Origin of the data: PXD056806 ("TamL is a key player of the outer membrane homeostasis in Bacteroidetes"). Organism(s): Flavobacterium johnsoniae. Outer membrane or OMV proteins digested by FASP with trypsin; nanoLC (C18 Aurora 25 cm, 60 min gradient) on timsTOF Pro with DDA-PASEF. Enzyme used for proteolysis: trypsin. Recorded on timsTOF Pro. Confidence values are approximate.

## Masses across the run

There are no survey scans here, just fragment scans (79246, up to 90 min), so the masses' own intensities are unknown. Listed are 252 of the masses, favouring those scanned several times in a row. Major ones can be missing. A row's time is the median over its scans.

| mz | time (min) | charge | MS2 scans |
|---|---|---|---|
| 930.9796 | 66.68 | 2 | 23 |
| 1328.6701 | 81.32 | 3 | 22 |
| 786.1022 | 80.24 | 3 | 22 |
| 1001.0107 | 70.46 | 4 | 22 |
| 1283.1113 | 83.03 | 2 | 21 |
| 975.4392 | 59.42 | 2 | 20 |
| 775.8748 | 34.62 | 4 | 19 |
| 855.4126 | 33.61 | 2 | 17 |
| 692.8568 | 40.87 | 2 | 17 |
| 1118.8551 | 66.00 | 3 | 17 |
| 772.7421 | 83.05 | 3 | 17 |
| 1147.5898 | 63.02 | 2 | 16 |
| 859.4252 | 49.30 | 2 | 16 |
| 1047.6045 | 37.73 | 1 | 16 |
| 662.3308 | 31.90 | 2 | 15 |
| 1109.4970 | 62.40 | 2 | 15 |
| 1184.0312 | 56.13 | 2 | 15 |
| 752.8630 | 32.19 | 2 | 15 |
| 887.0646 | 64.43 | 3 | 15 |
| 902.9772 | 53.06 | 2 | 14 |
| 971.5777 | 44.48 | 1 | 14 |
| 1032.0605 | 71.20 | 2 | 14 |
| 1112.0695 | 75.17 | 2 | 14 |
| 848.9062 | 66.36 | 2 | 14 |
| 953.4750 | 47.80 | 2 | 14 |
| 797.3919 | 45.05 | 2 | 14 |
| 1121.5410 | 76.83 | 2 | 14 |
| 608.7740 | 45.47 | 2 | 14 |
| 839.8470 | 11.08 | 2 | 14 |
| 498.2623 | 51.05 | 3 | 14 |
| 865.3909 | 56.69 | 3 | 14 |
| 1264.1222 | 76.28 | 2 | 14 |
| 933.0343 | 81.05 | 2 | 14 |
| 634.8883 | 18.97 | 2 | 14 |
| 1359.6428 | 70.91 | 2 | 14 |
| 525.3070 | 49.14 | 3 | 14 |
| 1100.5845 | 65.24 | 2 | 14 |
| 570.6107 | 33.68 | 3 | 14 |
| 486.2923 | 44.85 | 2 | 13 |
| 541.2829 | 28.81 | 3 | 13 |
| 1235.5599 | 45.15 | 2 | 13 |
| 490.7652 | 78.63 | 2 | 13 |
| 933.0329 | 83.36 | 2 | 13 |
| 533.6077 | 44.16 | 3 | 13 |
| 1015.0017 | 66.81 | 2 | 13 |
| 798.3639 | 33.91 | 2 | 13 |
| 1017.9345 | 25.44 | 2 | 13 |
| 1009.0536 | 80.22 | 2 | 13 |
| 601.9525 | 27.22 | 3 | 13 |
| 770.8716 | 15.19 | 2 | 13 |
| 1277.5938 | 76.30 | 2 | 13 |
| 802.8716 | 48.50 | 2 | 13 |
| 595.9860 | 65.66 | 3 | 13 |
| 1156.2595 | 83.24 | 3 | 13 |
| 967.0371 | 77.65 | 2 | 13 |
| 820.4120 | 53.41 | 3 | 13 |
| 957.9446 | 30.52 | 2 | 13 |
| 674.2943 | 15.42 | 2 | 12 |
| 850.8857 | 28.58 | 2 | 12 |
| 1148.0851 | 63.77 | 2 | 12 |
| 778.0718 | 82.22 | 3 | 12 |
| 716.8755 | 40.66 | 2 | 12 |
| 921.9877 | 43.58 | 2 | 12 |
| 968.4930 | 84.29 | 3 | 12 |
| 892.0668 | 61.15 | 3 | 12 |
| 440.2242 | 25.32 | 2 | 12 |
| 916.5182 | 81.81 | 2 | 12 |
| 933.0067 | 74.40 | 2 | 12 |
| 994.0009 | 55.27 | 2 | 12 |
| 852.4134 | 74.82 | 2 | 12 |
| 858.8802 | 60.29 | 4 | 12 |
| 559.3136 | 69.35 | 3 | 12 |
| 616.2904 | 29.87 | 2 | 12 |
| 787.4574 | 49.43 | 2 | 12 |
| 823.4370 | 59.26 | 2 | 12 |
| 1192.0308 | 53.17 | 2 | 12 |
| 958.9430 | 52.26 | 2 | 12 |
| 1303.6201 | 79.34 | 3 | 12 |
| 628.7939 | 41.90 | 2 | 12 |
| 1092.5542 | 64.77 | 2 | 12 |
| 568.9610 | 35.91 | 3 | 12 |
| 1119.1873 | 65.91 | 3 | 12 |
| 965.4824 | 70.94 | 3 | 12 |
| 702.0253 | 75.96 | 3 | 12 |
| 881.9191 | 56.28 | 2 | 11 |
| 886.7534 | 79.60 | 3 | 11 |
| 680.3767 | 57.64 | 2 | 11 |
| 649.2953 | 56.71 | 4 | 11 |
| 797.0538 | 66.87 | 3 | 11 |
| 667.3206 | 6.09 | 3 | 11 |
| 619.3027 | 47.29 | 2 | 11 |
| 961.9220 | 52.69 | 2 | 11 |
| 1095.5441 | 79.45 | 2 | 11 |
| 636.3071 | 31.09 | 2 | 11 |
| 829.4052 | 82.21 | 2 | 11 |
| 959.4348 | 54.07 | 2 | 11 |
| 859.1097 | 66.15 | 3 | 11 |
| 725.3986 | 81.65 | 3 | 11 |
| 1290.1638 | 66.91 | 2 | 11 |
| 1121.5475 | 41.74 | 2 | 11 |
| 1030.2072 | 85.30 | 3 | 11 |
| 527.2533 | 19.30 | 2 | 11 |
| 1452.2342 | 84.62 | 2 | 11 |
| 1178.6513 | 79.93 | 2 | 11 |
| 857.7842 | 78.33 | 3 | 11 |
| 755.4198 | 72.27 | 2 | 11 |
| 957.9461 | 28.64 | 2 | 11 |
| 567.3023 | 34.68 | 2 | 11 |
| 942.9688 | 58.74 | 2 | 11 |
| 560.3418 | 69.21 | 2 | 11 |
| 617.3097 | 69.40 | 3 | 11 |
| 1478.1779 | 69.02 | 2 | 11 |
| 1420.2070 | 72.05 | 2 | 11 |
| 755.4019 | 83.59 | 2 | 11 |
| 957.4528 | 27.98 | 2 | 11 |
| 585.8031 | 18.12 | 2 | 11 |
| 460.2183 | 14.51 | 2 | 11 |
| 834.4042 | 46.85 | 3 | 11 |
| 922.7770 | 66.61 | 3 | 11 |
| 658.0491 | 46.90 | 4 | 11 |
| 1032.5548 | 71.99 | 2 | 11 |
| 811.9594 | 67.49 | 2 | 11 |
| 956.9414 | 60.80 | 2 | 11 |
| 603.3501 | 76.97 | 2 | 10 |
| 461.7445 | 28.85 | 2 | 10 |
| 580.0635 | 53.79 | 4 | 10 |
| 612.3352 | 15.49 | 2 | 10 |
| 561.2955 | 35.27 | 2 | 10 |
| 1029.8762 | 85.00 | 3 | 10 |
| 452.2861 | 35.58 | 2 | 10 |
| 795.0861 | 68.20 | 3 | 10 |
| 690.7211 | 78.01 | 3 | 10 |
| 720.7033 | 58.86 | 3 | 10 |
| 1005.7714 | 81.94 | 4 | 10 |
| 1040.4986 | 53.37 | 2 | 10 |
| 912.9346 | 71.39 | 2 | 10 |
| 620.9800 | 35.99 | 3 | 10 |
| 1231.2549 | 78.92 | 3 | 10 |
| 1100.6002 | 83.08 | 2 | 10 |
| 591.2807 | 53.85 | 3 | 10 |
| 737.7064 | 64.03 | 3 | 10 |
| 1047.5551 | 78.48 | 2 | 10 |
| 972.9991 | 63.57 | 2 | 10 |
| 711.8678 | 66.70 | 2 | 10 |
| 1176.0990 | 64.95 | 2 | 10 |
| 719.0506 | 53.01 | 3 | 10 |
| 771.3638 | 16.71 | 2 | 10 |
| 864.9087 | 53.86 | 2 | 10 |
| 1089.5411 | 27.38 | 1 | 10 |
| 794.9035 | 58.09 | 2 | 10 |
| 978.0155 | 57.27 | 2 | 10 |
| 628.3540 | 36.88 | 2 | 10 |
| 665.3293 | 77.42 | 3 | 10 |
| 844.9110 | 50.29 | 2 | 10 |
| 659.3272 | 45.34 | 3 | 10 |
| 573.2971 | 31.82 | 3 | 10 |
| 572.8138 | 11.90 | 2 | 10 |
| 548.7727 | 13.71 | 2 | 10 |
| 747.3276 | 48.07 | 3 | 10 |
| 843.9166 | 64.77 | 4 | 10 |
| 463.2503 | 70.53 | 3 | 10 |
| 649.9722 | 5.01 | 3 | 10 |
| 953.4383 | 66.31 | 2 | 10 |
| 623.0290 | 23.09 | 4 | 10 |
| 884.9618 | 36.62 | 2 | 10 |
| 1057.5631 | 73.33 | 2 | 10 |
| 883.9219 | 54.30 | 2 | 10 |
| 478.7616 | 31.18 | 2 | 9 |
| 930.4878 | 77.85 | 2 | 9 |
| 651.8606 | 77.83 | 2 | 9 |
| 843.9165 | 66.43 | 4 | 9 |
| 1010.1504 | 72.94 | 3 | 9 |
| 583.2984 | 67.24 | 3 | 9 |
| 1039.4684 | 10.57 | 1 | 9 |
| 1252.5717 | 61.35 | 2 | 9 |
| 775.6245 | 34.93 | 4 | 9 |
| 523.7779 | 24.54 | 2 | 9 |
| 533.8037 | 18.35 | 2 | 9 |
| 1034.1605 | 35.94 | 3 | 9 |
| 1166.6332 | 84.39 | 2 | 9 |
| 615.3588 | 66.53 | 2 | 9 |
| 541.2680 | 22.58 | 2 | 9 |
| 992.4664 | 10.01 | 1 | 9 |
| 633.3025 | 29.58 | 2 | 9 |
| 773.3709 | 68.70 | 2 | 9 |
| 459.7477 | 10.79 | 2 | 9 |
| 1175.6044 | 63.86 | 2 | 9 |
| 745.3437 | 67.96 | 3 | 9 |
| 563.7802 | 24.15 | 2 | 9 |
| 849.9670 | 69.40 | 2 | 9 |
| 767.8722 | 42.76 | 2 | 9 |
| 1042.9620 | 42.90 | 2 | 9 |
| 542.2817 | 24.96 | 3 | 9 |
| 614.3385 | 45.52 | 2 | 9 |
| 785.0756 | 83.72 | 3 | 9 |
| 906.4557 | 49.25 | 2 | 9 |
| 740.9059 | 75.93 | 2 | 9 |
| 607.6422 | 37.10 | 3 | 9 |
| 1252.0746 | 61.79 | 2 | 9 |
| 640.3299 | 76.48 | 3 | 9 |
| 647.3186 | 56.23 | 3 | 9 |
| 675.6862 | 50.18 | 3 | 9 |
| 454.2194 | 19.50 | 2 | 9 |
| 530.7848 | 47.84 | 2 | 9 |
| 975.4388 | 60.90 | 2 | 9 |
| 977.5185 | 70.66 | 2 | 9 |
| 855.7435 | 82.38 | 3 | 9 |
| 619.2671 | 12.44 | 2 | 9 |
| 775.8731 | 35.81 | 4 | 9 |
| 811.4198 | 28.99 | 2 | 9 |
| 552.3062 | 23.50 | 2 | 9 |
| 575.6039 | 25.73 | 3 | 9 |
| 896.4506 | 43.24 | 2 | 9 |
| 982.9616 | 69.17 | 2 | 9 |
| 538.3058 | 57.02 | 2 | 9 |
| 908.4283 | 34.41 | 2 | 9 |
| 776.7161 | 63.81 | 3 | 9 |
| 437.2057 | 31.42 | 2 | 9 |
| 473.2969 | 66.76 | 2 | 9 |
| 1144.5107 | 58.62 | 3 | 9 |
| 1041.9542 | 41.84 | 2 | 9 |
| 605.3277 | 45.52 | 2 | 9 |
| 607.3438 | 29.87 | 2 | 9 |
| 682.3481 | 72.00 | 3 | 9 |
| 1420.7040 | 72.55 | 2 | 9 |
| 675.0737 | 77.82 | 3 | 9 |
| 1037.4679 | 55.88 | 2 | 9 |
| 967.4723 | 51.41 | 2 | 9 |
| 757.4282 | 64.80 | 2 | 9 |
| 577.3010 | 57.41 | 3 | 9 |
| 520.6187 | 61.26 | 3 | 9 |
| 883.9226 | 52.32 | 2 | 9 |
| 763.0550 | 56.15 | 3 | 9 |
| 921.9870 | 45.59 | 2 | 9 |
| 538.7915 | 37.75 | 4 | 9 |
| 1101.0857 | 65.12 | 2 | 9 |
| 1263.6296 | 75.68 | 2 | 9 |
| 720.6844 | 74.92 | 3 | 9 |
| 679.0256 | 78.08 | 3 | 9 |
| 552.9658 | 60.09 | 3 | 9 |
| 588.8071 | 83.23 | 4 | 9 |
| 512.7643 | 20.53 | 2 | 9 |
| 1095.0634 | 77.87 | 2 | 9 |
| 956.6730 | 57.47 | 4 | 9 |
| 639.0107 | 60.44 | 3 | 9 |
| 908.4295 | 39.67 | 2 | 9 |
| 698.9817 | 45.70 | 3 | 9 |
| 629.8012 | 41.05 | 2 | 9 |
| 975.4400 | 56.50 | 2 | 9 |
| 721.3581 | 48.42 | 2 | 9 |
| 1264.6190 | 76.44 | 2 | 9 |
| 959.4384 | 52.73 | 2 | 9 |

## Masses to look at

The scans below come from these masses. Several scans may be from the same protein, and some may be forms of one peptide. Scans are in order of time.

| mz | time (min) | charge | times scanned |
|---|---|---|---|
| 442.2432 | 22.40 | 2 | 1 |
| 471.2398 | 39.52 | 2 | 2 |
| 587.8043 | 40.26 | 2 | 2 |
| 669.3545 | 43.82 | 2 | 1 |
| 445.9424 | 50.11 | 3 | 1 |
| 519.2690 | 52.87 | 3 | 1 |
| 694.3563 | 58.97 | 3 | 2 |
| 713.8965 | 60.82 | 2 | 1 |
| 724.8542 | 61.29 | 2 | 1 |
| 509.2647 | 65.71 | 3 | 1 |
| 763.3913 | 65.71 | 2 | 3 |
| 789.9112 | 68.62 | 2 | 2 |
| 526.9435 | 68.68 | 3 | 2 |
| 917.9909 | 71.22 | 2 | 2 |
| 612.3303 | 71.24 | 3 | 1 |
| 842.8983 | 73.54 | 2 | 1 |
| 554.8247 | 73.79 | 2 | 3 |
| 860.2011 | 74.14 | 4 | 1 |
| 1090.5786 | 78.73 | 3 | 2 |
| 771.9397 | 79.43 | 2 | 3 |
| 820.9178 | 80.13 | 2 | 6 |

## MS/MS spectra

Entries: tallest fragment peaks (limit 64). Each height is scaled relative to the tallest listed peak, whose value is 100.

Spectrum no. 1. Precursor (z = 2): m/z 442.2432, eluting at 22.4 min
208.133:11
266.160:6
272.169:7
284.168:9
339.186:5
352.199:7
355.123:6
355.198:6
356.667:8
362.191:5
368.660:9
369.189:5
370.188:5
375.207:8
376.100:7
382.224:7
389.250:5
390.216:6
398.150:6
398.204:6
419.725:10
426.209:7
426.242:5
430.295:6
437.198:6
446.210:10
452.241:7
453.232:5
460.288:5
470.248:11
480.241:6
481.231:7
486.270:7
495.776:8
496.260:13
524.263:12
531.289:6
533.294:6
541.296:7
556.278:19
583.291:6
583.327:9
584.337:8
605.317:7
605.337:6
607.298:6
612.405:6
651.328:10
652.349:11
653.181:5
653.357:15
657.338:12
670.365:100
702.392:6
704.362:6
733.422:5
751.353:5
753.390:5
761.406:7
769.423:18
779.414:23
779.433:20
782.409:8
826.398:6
Peaks accounted for:
y2 +HK 284.168
y3 +W 470.248
y4 +I 583.327
y5 +S 670.365
y6 +V 769.423
b6++ 369.189
y2-H2O 266.160
y3-NH3 453.232
y5-H2O 652.349
b5-NH3 583.291
int VSIW 486.270
Best candidate: NVSIWHK
Confidence: secure

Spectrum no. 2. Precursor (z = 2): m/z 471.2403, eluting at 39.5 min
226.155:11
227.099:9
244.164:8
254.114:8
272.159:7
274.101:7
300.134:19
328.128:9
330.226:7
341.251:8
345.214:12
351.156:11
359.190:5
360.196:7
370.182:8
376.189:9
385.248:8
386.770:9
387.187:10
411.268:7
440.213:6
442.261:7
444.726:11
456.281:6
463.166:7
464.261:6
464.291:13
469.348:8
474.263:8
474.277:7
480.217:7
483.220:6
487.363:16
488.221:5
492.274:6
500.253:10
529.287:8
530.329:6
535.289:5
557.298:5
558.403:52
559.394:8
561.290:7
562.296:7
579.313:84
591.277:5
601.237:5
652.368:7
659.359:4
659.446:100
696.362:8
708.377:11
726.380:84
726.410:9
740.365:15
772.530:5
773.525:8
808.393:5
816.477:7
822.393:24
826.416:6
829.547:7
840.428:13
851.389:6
Peaks accounted for:
y2 +PK 244.164
y3 +T 345.214
y4 +F 492.274
y5 +S 579.313
y6 +F 726.380
y7 +N 840.428
y2-H2O 226.155
y4-H2O 474.277
y5-NH3 562.296
y6-H2O 708.377
int FSFT 483.220
Best candidate: TNFSFTPK
Confidence: secure

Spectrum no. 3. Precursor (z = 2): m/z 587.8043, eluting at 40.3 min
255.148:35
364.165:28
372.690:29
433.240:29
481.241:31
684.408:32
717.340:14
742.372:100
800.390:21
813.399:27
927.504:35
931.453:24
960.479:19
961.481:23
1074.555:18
Peaks accounted for:
y6 742.372
y7 +A 813.399
y8 +F 960.479
b4 433.240
y8 isotope 961.481
Best candidate: TIFAPEHGFR
Confidence: probable

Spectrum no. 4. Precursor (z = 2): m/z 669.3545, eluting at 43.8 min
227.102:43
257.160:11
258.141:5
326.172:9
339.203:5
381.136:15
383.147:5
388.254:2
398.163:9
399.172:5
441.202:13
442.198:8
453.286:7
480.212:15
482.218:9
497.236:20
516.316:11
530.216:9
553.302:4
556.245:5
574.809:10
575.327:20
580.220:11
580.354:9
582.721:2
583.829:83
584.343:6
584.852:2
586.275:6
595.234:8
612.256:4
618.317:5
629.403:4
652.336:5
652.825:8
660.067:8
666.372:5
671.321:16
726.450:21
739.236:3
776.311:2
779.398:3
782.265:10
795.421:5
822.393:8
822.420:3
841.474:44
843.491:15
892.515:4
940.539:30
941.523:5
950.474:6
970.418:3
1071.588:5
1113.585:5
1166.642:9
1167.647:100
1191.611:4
Peaks accounted for:
y3 +IQK 388.254
y4 +Q 516.316
y5 +I 629.403
y6 +P 726.450
y7 +D 841.474
y8 +V 940.539
y10 +PE 1166.642
y10++ 583.829
b4 398.163
b5 +V 497.236
b6 +D 612.256
b8 +PI 822.393
b9 +Q 950.474
b11 +IQ 1191.611
y2-H2O 257.160
y2-NH3 258.141
y10-H2O++ 574.809
b4-NH3 381.136
b5-NH3 480.212
b6-NH3 595.234
int PE 227.102
int PEV 326.172
int PIQ 339.203
Best candidate: GNPEVDPIQIQK
Confidence: secure

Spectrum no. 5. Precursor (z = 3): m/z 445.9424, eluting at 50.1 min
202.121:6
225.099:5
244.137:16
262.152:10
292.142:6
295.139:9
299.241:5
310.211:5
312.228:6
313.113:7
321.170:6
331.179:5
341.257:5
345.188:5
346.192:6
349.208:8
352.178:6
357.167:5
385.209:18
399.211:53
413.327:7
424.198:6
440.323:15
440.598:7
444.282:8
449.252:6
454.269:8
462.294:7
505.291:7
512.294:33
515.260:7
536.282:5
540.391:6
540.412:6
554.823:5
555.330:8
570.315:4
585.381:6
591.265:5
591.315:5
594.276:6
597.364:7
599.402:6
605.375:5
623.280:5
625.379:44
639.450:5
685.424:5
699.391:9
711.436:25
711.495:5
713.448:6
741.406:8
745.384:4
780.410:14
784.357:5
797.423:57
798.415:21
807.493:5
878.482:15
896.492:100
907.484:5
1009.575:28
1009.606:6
Peaks accounted for:
y2 +SR 262.152
y3 +H 399.211
y4 +L 512.294
y5 +I 625.379
y7 +GD 797.423
y8 +V 896.492
y9 +I 1009.575
y9++ 505.291
y10++ +V 554.823
b4 440.323
b7 +VGD 711.436
y2-H2O 244.137
y7-NH3 780.410
y8-H2O 878.482
b3-NH3 310.211
b8-NH3 807.493
a3 299.241
int HS 225.099
int VVI 312.228
int IVGD 385.209
Best candidate: KVVIVGDILHSR
Confidence: secure

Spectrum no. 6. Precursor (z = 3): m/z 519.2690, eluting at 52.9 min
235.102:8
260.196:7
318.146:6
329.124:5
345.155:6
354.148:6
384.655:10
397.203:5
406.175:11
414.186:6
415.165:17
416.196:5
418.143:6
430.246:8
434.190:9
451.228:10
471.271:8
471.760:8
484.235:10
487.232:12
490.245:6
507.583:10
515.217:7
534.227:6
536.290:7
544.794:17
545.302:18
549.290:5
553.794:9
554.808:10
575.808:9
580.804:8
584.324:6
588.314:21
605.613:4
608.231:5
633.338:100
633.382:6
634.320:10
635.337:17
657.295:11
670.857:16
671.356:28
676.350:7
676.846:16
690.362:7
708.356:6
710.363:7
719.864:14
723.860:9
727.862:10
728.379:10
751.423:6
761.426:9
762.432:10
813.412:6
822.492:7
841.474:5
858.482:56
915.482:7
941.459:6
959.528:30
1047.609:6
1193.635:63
Compared with scan 2, the neutral mass is about 614.32 Da heavier. Shifted by that mass: that scan's y2 to 858.482 (y8 here), y3 to 959.528 (y9 here), y5 to 1193.635 (y11 here).
Peaks accounted for:
y5 536.290
y6 +P 633.338
y7 +K 761.426
y8 +P 858.482
y9 +T 959.528
y10++ +F 553.794
y11 +S 1193.635
y12++ +F 670.857
y13++ +N 727.862
y9-H2O++ 471.271
y9-NH3++ 471.760
y10-H2O++ 544.794
y11-H2O++ 588.314
b3-H2O 345.155
int PNFGA 487.232
Best candidate: TNFSFTPKPNFGAK
Confidence: secure

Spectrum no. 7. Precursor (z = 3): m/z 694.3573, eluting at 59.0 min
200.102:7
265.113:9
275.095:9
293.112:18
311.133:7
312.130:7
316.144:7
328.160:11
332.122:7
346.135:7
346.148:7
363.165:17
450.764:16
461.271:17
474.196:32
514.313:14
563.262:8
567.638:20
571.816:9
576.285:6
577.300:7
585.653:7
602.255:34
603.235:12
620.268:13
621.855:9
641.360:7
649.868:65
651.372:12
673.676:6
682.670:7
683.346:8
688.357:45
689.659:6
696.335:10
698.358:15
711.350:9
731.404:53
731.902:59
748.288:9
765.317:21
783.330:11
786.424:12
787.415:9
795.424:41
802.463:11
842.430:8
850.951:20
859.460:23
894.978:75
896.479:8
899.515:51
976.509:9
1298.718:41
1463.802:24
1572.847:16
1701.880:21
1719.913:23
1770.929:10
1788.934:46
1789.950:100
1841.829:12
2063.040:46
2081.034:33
Peaks accounted for:
y4 461.271
y7 +LLD 802.463
y8 +P 899.515
y9++ +K 514.313
y10++ +D 571.816
y12 +GV 1298.718
y12++ 649.868
y13++ +Y 731.404
y14++ +Q 795.424
y15++ +Q 859.460
y16 +A 1788.934
y16++ 894.978
y17++ +Y 976.509
b2 +EY 293.112
b5 +AQQ 620.268
b6 +Y 783.330
y12-NH3++ 641.360
y14-NH3 1572.847
y14-H2O++ 786.424
y15-NH3++ 850.951
y16-H2O 1770.929
b3-H2O 346.135
b4-H2O 474.196
b5-H2O 602.255
b5-NH3 603.235
b6-H2O 765.317
precursor-H2O+++ 688.357
int AQ 200.102
int AQQ 328.160
int YAQ 363.165
y13++ isotope 731.902
Best candidate: EYAQQYGVDKPLLDSLNK
Confidence: secure

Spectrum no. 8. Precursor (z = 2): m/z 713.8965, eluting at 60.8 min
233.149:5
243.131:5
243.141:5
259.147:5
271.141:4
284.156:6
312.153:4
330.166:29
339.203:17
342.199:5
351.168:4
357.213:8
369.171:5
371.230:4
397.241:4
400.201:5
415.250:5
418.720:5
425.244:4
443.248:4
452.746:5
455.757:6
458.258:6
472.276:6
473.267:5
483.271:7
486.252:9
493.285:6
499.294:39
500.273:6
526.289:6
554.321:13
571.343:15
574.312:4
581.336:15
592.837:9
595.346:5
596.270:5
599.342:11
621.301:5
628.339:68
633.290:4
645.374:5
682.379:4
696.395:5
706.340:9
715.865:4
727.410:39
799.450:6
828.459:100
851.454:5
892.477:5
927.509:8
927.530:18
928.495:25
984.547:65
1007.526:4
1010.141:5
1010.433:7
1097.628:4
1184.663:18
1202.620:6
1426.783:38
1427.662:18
Peaks accounted for:
y4 499.294
y5 +E 628.339
y6 +V 727.410
y7 +T 828.459
y8 +V 927.530
y9 +G 984.547
y10 +L 1097.628
y11 +S 1184.663
y11++ 592.837
b2 +IE 243.131
b3 +S 330.166
b4 +L 443.248
b5 +G 500.273
b6 +V 599.342
b8 +TV 799.450
b9 +E 928.495
y8-NH3++ 455.757
b3-H2O 312.153
b4-H2O 425.244
b6-H2O 581.336
b7-H2O 682.379
b10-H2O 1007.526
a5 472.276
a6 571.343
precursor 1426.783
int SLGV 357.213
int LGVT 371.230
Best candidate: IESLGVTVEPNLR
Confidence: secure

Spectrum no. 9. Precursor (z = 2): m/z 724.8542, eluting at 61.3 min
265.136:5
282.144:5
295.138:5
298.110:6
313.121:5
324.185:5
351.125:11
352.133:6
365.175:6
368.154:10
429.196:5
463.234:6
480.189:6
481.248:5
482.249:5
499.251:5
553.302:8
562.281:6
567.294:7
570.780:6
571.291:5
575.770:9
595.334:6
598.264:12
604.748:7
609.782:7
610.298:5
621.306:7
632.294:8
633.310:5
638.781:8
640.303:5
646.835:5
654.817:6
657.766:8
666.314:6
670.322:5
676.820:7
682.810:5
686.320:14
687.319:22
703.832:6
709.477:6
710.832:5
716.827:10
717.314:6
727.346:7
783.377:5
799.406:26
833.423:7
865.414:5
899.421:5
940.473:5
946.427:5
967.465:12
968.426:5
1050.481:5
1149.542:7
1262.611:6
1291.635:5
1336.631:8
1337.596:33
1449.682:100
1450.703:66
Peaks accounted for: no assignments
Best candidate: unidentified

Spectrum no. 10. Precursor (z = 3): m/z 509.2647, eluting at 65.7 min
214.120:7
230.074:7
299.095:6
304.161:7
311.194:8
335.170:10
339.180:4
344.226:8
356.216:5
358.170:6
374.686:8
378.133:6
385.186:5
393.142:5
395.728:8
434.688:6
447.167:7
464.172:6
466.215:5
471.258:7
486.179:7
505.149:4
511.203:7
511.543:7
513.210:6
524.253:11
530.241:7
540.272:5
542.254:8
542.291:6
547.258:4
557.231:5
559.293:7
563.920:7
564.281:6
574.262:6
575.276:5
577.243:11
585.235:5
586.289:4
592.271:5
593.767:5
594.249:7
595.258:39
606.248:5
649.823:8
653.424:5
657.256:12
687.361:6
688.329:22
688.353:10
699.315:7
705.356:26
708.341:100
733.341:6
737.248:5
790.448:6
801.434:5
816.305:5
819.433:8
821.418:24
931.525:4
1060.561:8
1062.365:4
Peaks accounted for:
y3 +GMK 335.170
y4 +M 466.215
y5 +E 595.258
y6 +L 708.341
y7 +L 821.418
b4 471.258
b6 +SF 705.356
b8 +LL 931.525
b9 +E 1060.561
y5-H2O 577.243
b5-H2O 540.272
b6-NH3 688.329
int LLE 356.216
int KND 358.170
Best candidate: LKNDSFLLEMGMK
Confidence: secure

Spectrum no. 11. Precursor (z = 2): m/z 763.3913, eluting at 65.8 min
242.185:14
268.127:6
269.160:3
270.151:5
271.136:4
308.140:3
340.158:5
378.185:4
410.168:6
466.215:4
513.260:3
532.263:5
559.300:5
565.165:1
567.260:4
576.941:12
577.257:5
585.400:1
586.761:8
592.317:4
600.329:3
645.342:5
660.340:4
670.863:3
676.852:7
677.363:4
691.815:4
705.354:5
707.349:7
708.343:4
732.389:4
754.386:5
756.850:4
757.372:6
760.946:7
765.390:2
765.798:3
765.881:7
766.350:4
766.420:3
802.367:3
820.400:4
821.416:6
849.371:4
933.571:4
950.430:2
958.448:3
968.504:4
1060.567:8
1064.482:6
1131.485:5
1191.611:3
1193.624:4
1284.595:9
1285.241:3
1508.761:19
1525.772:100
The same neutral mass as scan 10, at another charge and at about the same time. Shared peaks include that scan's b6, b9, y4, y6 and y7.
Peaks accounted for:
y4 466.215
y6 +LE 708.343
y7 +L 821.416
y8 +F 968.504
y11 +NDS 1284.595
b2 +LK 242.185
b6 705.354
b9 +LLE 1060.567
b10 +M 1191.611
y5-H2O 577.257
a6 677.363
precursor-H2O++ 754.386
precursor 1525.772
Best candidate: LKNDSFLLEMGMK
Confidence: secure

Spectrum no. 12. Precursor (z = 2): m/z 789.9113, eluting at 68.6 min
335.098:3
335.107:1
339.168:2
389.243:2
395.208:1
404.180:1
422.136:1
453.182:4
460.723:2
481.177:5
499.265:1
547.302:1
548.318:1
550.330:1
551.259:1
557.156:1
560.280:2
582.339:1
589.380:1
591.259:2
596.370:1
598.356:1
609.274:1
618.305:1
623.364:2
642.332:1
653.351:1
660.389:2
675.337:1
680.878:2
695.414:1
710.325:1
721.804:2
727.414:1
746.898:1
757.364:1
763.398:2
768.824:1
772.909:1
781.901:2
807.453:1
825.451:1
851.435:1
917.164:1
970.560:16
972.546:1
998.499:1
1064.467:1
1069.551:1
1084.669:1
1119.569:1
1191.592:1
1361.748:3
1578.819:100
Peaks accounted for:
y3 +LEK 389.243
y5 +SA 547.302
y6 +L 660.389
y9 +PNV 970.560
y11++ +FK 623.364
y12++ +D 680.878
b4 481.177
b5 +K 609.274
b10 1119.569
b10++ 560.280
b5-H2O 591.259
a4 453.182
precursor 1578.819
Best candidate: SMDFKPNVLSALEK
Confidence: secure

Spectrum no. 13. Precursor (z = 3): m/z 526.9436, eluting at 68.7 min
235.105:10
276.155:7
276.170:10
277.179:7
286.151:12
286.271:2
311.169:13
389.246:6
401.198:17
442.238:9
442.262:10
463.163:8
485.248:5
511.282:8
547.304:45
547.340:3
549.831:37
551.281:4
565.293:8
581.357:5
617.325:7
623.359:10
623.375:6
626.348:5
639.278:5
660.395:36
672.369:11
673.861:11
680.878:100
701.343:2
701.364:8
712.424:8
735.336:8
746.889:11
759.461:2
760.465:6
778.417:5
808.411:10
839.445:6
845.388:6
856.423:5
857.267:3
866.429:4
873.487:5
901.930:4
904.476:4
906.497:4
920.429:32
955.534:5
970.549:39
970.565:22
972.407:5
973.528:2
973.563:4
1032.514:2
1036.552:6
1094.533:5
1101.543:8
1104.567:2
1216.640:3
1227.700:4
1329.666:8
The same neutral mass as scan 12, in a different charge state and at about the same time. Shared peaks include scan 12's y3, y5, y6, y9, y11++ and y12++.
Peaks accounted for:
y2 +EK 276.155
y3 +L 389.246
y5 +SA 547.304
y6 +L 660.395
y7 +V 759.461
y9 +PN 970.549
y10++ +K 549.831
y11++ +F 623.359
y12++ +D 680.878
b9 1032.514
y4-H2O 442.262
y11-H2O 1227.700
y12-NH3++ 672.369
b4-H2O 463.163
b10-H2O 1101.543
b10-H2O++ 551.281
int FK 276.170
int PNV 311.169
Best candidate: SMDFKPNVLSALEK
Confidence: secure

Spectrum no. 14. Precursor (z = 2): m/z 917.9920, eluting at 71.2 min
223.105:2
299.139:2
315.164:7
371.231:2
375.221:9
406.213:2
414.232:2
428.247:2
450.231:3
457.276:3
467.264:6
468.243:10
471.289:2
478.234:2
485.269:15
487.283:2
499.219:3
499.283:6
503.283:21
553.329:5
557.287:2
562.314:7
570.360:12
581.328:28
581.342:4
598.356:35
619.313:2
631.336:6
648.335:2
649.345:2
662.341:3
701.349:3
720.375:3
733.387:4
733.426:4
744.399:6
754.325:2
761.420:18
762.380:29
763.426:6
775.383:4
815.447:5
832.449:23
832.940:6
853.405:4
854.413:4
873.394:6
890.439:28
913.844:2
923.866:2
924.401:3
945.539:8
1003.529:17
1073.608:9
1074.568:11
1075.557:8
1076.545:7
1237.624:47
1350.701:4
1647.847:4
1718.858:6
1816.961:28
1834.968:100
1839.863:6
Peaks accounted for:
y3 +EVK 375.221
y5 +GA 503.283
y6 +Q 631.336
y7 +M 762.380
y8 +Q 890.439
y9 +L 1003.529
y10 +A 1074.568
y11 +Y 1237.624
y11++ 619.313
y12 +I 1350.701
y15++ +LSN 832.940
b4 371.231
b5 +N 485.269
b6 +I 598.356
b7 +Y 761.420
b8 +A 832.449
b9 +L 945.539
b10 +Q 1073.608
y4-H2O 428.247
y15-NH3 1647.847
y16-NH3 1718.858
b5-H2O 467.264
b5-NH3 468.243
b6-NH3 581.328
b7-NH3 744.399
a5 457.276
a6 570.360
a7 733.426
precursor 1834.968
int LSN 315.164
Best candidate: VALSNIYALQMQGAEVK
Confidence: secure

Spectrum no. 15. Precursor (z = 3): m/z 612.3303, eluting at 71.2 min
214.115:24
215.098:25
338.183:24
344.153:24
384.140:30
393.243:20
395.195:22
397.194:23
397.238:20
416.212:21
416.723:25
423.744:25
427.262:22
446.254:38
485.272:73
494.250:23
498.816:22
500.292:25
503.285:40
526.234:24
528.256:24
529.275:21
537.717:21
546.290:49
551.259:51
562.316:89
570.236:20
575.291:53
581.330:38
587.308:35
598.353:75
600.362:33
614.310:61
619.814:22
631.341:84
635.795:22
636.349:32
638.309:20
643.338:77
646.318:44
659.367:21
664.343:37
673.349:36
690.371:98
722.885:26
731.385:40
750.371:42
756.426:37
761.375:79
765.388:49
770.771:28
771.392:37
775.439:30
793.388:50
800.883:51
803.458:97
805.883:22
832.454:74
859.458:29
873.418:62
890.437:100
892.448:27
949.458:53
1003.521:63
The same neutral mass as scan 14, at another charge and at about the same time. The peaks in common include that scan's b5, b6, b8, y5, y6, y8 and y9.
Peaks accounted for:
y4 446.254
y5 +G 503.285
y6 +Q 631.341
y8 +QM 890.437
y9 +L 1003.521
b5 485.272
b6 +I 598.353
b8 +YA 832.454
y6-NH3 614.310
y8-NH3 873.418
y10-NH3++ 529.275
y16-H2O++ 859.458
b6-NH3 581.330
Best candidate: VALSNIYALQMQGAEVK
Confidence: probable

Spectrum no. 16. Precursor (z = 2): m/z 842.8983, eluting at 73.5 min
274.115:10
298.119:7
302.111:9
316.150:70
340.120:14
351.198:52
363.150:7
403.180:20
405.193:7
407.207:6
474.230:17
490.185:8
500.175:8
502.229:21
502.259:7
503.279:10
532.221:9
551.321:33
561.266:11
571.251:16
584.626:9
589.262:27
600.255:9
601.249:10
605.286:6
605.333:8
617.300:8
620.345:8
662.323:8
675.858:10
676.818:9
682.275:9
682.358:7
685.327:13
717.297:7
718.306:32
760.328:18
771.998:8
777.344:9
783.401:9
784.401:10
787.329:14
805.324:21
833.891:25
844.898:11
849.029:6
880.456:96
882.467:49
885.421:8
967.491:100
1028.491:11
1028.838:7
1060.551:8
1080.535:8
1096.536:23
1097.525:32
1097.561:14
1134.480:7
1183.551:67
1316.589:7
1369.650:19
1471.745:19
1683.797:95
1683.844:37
Peaks accounted for:
y3 +FGK 351.198
y5 +TV 551.321
y6 +M 682.358
y7 +T 783.401
y8 +P 880.456
y9 +S 967.491
y10 +E 1096.536
y11 +S 1183.551
y12 +W 1369.650
y12++ 685.327
b3 +SLD 316.150
b4 +W 502.229
b5 +S 589.262
b6 +E 718.306
b7 +S 805.324
b10 +PTM 1134.480
y12-NH3++ 676.818
b5-H2O 571.251
b7-H2O 787.329
b12-H2O 1316.589
a4 474.230
a5 561.266
a7 777.344
precursor-H2O++ 833.891
int DW 302.111
Best candidate: SLDWSESPTMTVFGK
Confidence: secure

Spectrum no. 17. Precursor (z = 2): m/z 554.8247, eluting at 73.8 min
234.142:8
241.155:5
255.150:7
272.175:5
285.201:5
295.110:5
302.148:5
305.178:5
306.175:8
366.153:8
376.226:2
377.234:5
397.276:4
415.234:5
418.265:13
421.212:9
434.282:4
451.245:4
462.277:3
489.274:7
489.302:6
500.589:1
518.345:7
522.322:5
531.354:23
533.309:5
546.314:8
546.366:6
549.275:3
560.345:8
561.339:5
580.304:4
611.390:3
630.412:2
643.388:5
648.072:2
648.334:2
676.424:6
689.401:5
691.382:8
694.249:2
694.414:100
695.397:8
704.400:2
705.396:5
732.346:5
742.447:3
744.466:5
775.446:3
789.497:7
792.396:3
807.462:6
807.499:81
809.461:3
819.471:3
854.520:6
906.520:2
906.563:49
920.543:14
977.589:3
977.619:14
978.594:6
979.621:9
Peaks accounted for:
y2 +SK 234.142
y3 +A 305.178
y4 +L 418.265
y5 +L 531.354
y6 +Y 694.414
y7 +I 807.499
y8 +V 906.563
y9 +A 977.589
y9++ 489.302
b3 +MAV 302.148
b4 +I 415.234
b6 +YL 691.382
y7-H2O 789.497
precursor-NH3++ 546.314
Best candidate: MAVIYLLASK
Confidence: secure

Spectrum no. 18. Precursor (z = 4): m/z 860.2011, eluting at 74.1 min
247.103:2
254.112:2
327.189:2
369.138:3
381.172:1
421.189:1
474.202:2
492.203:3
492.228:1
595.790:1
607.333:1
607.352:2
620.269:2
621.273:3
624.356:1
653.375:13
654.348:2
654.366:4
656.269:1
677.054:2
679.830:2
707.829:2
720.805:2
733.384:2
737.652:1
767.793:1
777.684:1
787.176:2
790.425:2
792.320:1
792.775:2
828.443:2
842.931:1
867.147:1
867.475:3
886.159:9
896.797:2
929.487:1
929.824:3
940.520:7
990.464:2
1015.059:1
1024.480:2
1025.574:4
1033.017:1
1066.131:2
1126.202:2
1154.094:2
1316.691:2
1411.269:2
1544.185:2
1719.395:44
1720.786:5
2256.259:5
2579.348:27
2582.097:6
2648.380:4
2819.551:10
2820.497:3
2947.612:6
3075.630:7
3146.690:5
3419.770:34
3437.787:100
Peaks accounted for:
y6 653.375
y6++ 327.189
y7 +H 790.425
y20 2256.259
y27+++ 1025.574
y28++++ +A 787.176
b4 492.203
b5 +Q 620.269
b23 2648.380
y18-NH3++ 1015.059
b4-H2O 474.202
precursor++ 1719.395
precursor 3437.787
Best candidate: EYAQQYGVDKPLLDSLNKEIVIMHPGPINR
Confidence: uncertain

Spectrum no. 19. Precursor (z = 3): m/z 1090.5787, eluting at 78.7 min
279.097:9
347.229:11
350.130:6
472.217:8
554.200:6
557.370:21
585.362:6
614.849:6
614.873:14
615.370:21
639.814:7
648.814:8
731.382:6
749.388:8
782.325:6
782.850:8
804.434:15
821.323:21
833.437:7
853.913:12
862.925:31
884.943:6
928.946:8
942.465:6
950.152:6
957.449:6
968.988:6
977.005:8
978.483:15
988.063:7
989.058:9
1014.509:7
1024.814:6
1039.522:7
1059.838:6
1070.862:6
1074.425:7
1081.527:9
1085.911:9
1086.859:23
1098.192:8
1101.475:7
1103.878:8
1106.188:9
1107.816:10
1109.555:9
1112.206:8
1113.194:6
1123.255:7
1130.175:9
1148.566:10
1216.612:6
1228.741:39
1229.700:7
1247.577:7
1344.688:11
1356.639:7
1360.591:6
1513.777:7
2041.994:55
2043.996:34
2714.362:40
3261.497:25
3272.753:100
Peaks accounted for:
y3 +TVK 347.229
y5 +PI 557.370
y11 1228.741
y11++ 614.873
b5 585.362
b12++ 648.814
b16++ 884.943
b17++ +D 942.465
b19 +AS 2041.994
b12-H2O++ 639.814
b18-H2O++ 968.988
y11++ isotope 615.370
Best candidate: LETLKPEPDDASPLVYDASPSFINLPITVK
Confidence: uncertain

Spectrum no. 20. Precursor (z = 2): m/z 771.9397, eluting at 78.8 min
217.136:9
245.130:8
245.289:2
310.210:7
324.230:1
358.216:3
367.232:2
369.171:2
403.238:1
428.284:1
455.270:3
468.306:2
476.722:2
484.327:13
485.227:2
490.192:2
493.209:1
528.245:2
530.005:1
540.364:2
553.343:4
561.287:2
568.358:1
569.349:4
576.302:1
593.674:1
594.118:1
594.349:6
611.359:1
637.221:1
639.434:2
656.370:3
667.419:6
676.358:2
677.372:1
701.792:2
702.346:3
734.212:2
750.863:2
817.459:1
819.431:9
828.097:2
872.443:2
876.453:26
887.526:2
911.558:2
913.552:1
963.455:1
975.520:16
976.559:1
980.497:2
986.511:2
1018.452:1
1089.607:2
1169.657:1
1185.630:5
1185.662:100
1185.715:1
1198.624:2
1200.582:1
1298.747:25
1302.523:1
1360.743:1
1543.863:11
Peaks accounted for:
y4 484.327
y6 +GD 656.370
y7 +Y 819.431
y8 +G 876.453
y9 +V 975.520
y11 +PI 1185.662
y12 +L 1298.747
b2 +MI 245.130
b3 +L 358.216
b4 +P 455.270
b5 +I 568.358
b6 +V 667.419
a2 217.136
int PIV 310.210
int ILP 324.230
int PIVG 367.232
Best candidate: MILPIVGYGDPVLR
Confidence: secure

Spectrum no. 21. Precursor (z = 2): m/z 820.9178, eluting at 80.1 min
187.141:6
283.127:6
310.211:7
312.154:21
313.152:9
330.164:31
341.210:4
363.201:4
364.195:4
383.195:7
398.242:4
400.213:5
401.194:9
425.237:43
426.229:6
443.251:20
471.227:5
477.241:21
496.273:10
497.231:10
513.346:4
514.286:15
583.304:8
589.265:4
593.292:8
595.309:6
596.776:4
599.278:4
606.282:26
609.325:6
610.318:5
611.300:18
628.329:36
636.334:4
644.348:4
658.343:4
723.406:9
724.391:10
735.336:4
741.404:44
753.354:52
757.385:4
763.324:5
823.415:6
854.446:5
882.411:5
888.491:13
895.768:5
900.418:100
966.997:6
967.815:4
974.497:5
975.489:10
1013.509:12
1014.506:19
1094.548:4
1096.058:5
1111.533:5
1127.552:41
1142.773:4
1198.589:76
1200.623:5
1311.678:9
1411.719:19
Peaks accounted for:
y3 +STR 363.201
y4 +N 477.241
y5 +E 606.282
y6 +F 753.354
y7 +F 900.418
y8 +I 1013.509
y9 +N 1127.552
y10 +A 1198.589
y11 +I 1311.678
b3 +DIT 330.164
b4 +I 443.251
b5 +A 514.286
b6 +N 628.329
b7 +I 741.404
b8 +F 888.491
y5-NH3 589.265
y6-H2O 735.336
y7-H2O 882.411
b3-H2O 312.154
b4-H2O 425.237
b5-H2O 496.273
b6-H2O 610.318
b6-NH3 611.300
b7-H2O 723.406
b7-NH3 724.391
Best candidate: DITIANIFFENSTR
Confidence: secure

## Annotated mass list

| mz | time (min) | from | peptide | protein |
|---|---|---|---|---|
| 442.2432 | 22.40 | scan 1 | NVSIWHK | Hypothetical lipoprotein (A5FJC3) |
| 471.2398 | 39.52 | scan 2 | TNFSFTPK | Uncharacterized conserved protein YbbC, DUF1343 family (A0A1M5J472) |
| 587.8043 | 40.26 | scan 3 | TIFAPEHGFR | Uncharacterized conserved protein YbbC, DUF1343 family (A0A1M5J472) |
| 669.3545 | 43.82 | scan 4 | GNPEVDPIQIQK | Redoxin domain protein (A5FB72) |
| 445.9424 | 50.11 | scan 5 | KVVIVGDILHSR | pyrB |
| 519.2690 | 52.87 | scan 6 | TNFSFTPKPNFGAK | Uncharacterized conserved protein YbbC, DUF1343 family (A0A1M5J472) |
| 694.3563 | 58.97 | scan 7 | EYAQQYGVDKPLLDSLNK | pyrB |
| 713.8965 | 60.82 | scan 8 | IESLGVTVEPNLR | pyrB |
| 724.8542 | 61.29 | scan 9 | unknown | - |
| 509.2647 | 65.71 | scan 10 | LKNDSFLLEMGMK | Hypothetical lipoprotein (A5FJC3) |
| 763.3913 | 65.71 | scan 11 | LKNDSFLLEMGMK | Hypothetical lipoprotein (A5FJC3) |
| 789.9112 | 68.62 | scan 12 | SMDFKPNVLSALEK | Hypothetical lipoprotein (A5FJC3) |
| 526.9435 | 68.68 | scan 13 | SMDFKPNVLSALEK | Hypothetical lipoprotein (A5FJC3) |
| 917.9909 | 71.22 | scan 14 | VALSNIYALQMQGAEVK | pyrB |
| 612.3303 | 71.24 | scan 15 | VALSNIYALQMQGAEVK | pyrB |
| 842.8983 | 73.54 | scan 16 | SLDWSESPTMTVFGK | Hypothetical lipoprotein (A5FJC3) |
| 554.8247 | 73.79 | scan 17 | MAVIYLLASK | pyrB |
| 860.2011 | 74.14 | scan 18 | EYAQQYGVDKPLLDSLNKEIVIMHPGPINR (uncertain) | pyrB, if the peptide is right |
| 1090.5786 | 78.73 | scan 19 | LETLKPEPDDASPLVYDASPSFINLPITVK (uncertain) | Hypothetical lipoprotein (A5FJC3), if the peptide is right |
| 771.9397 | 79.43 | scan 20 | MILPIVGYGDPVLR | def |
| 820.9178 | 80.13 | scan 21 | DITIANIFFENSTR | pyrB |

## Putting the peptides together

- Scans 1, 10, 11, 12, 13 and 16: 4 peptides of Hypothetical lipoprotein (Fjoh_1666, A5FJC3). These scans cover residues 160-174, 204-217, 246-258 and 327-333 of its 468 residues. Scan 19 may belong here too.
- Scans 2, 3 and 6: 3 peptides of Uncharacterized conserved protein YbbC, DUF1343 family (SAMN05444388_102378, A0A1M5J472). These scans cover residues 89-98 and 297-310 of its 399 residues.
- Scans 5, 7, 8, 14, 15, 17 and 21: 6 peptides of Aspartate carbamoyltransferase catalytic subunit (pyrB, A5FB79). These scans cover residues 46-59, 159-187, 199-211, 240-257 and 297-306 of its 308 residues. Scan 18 may belong here too.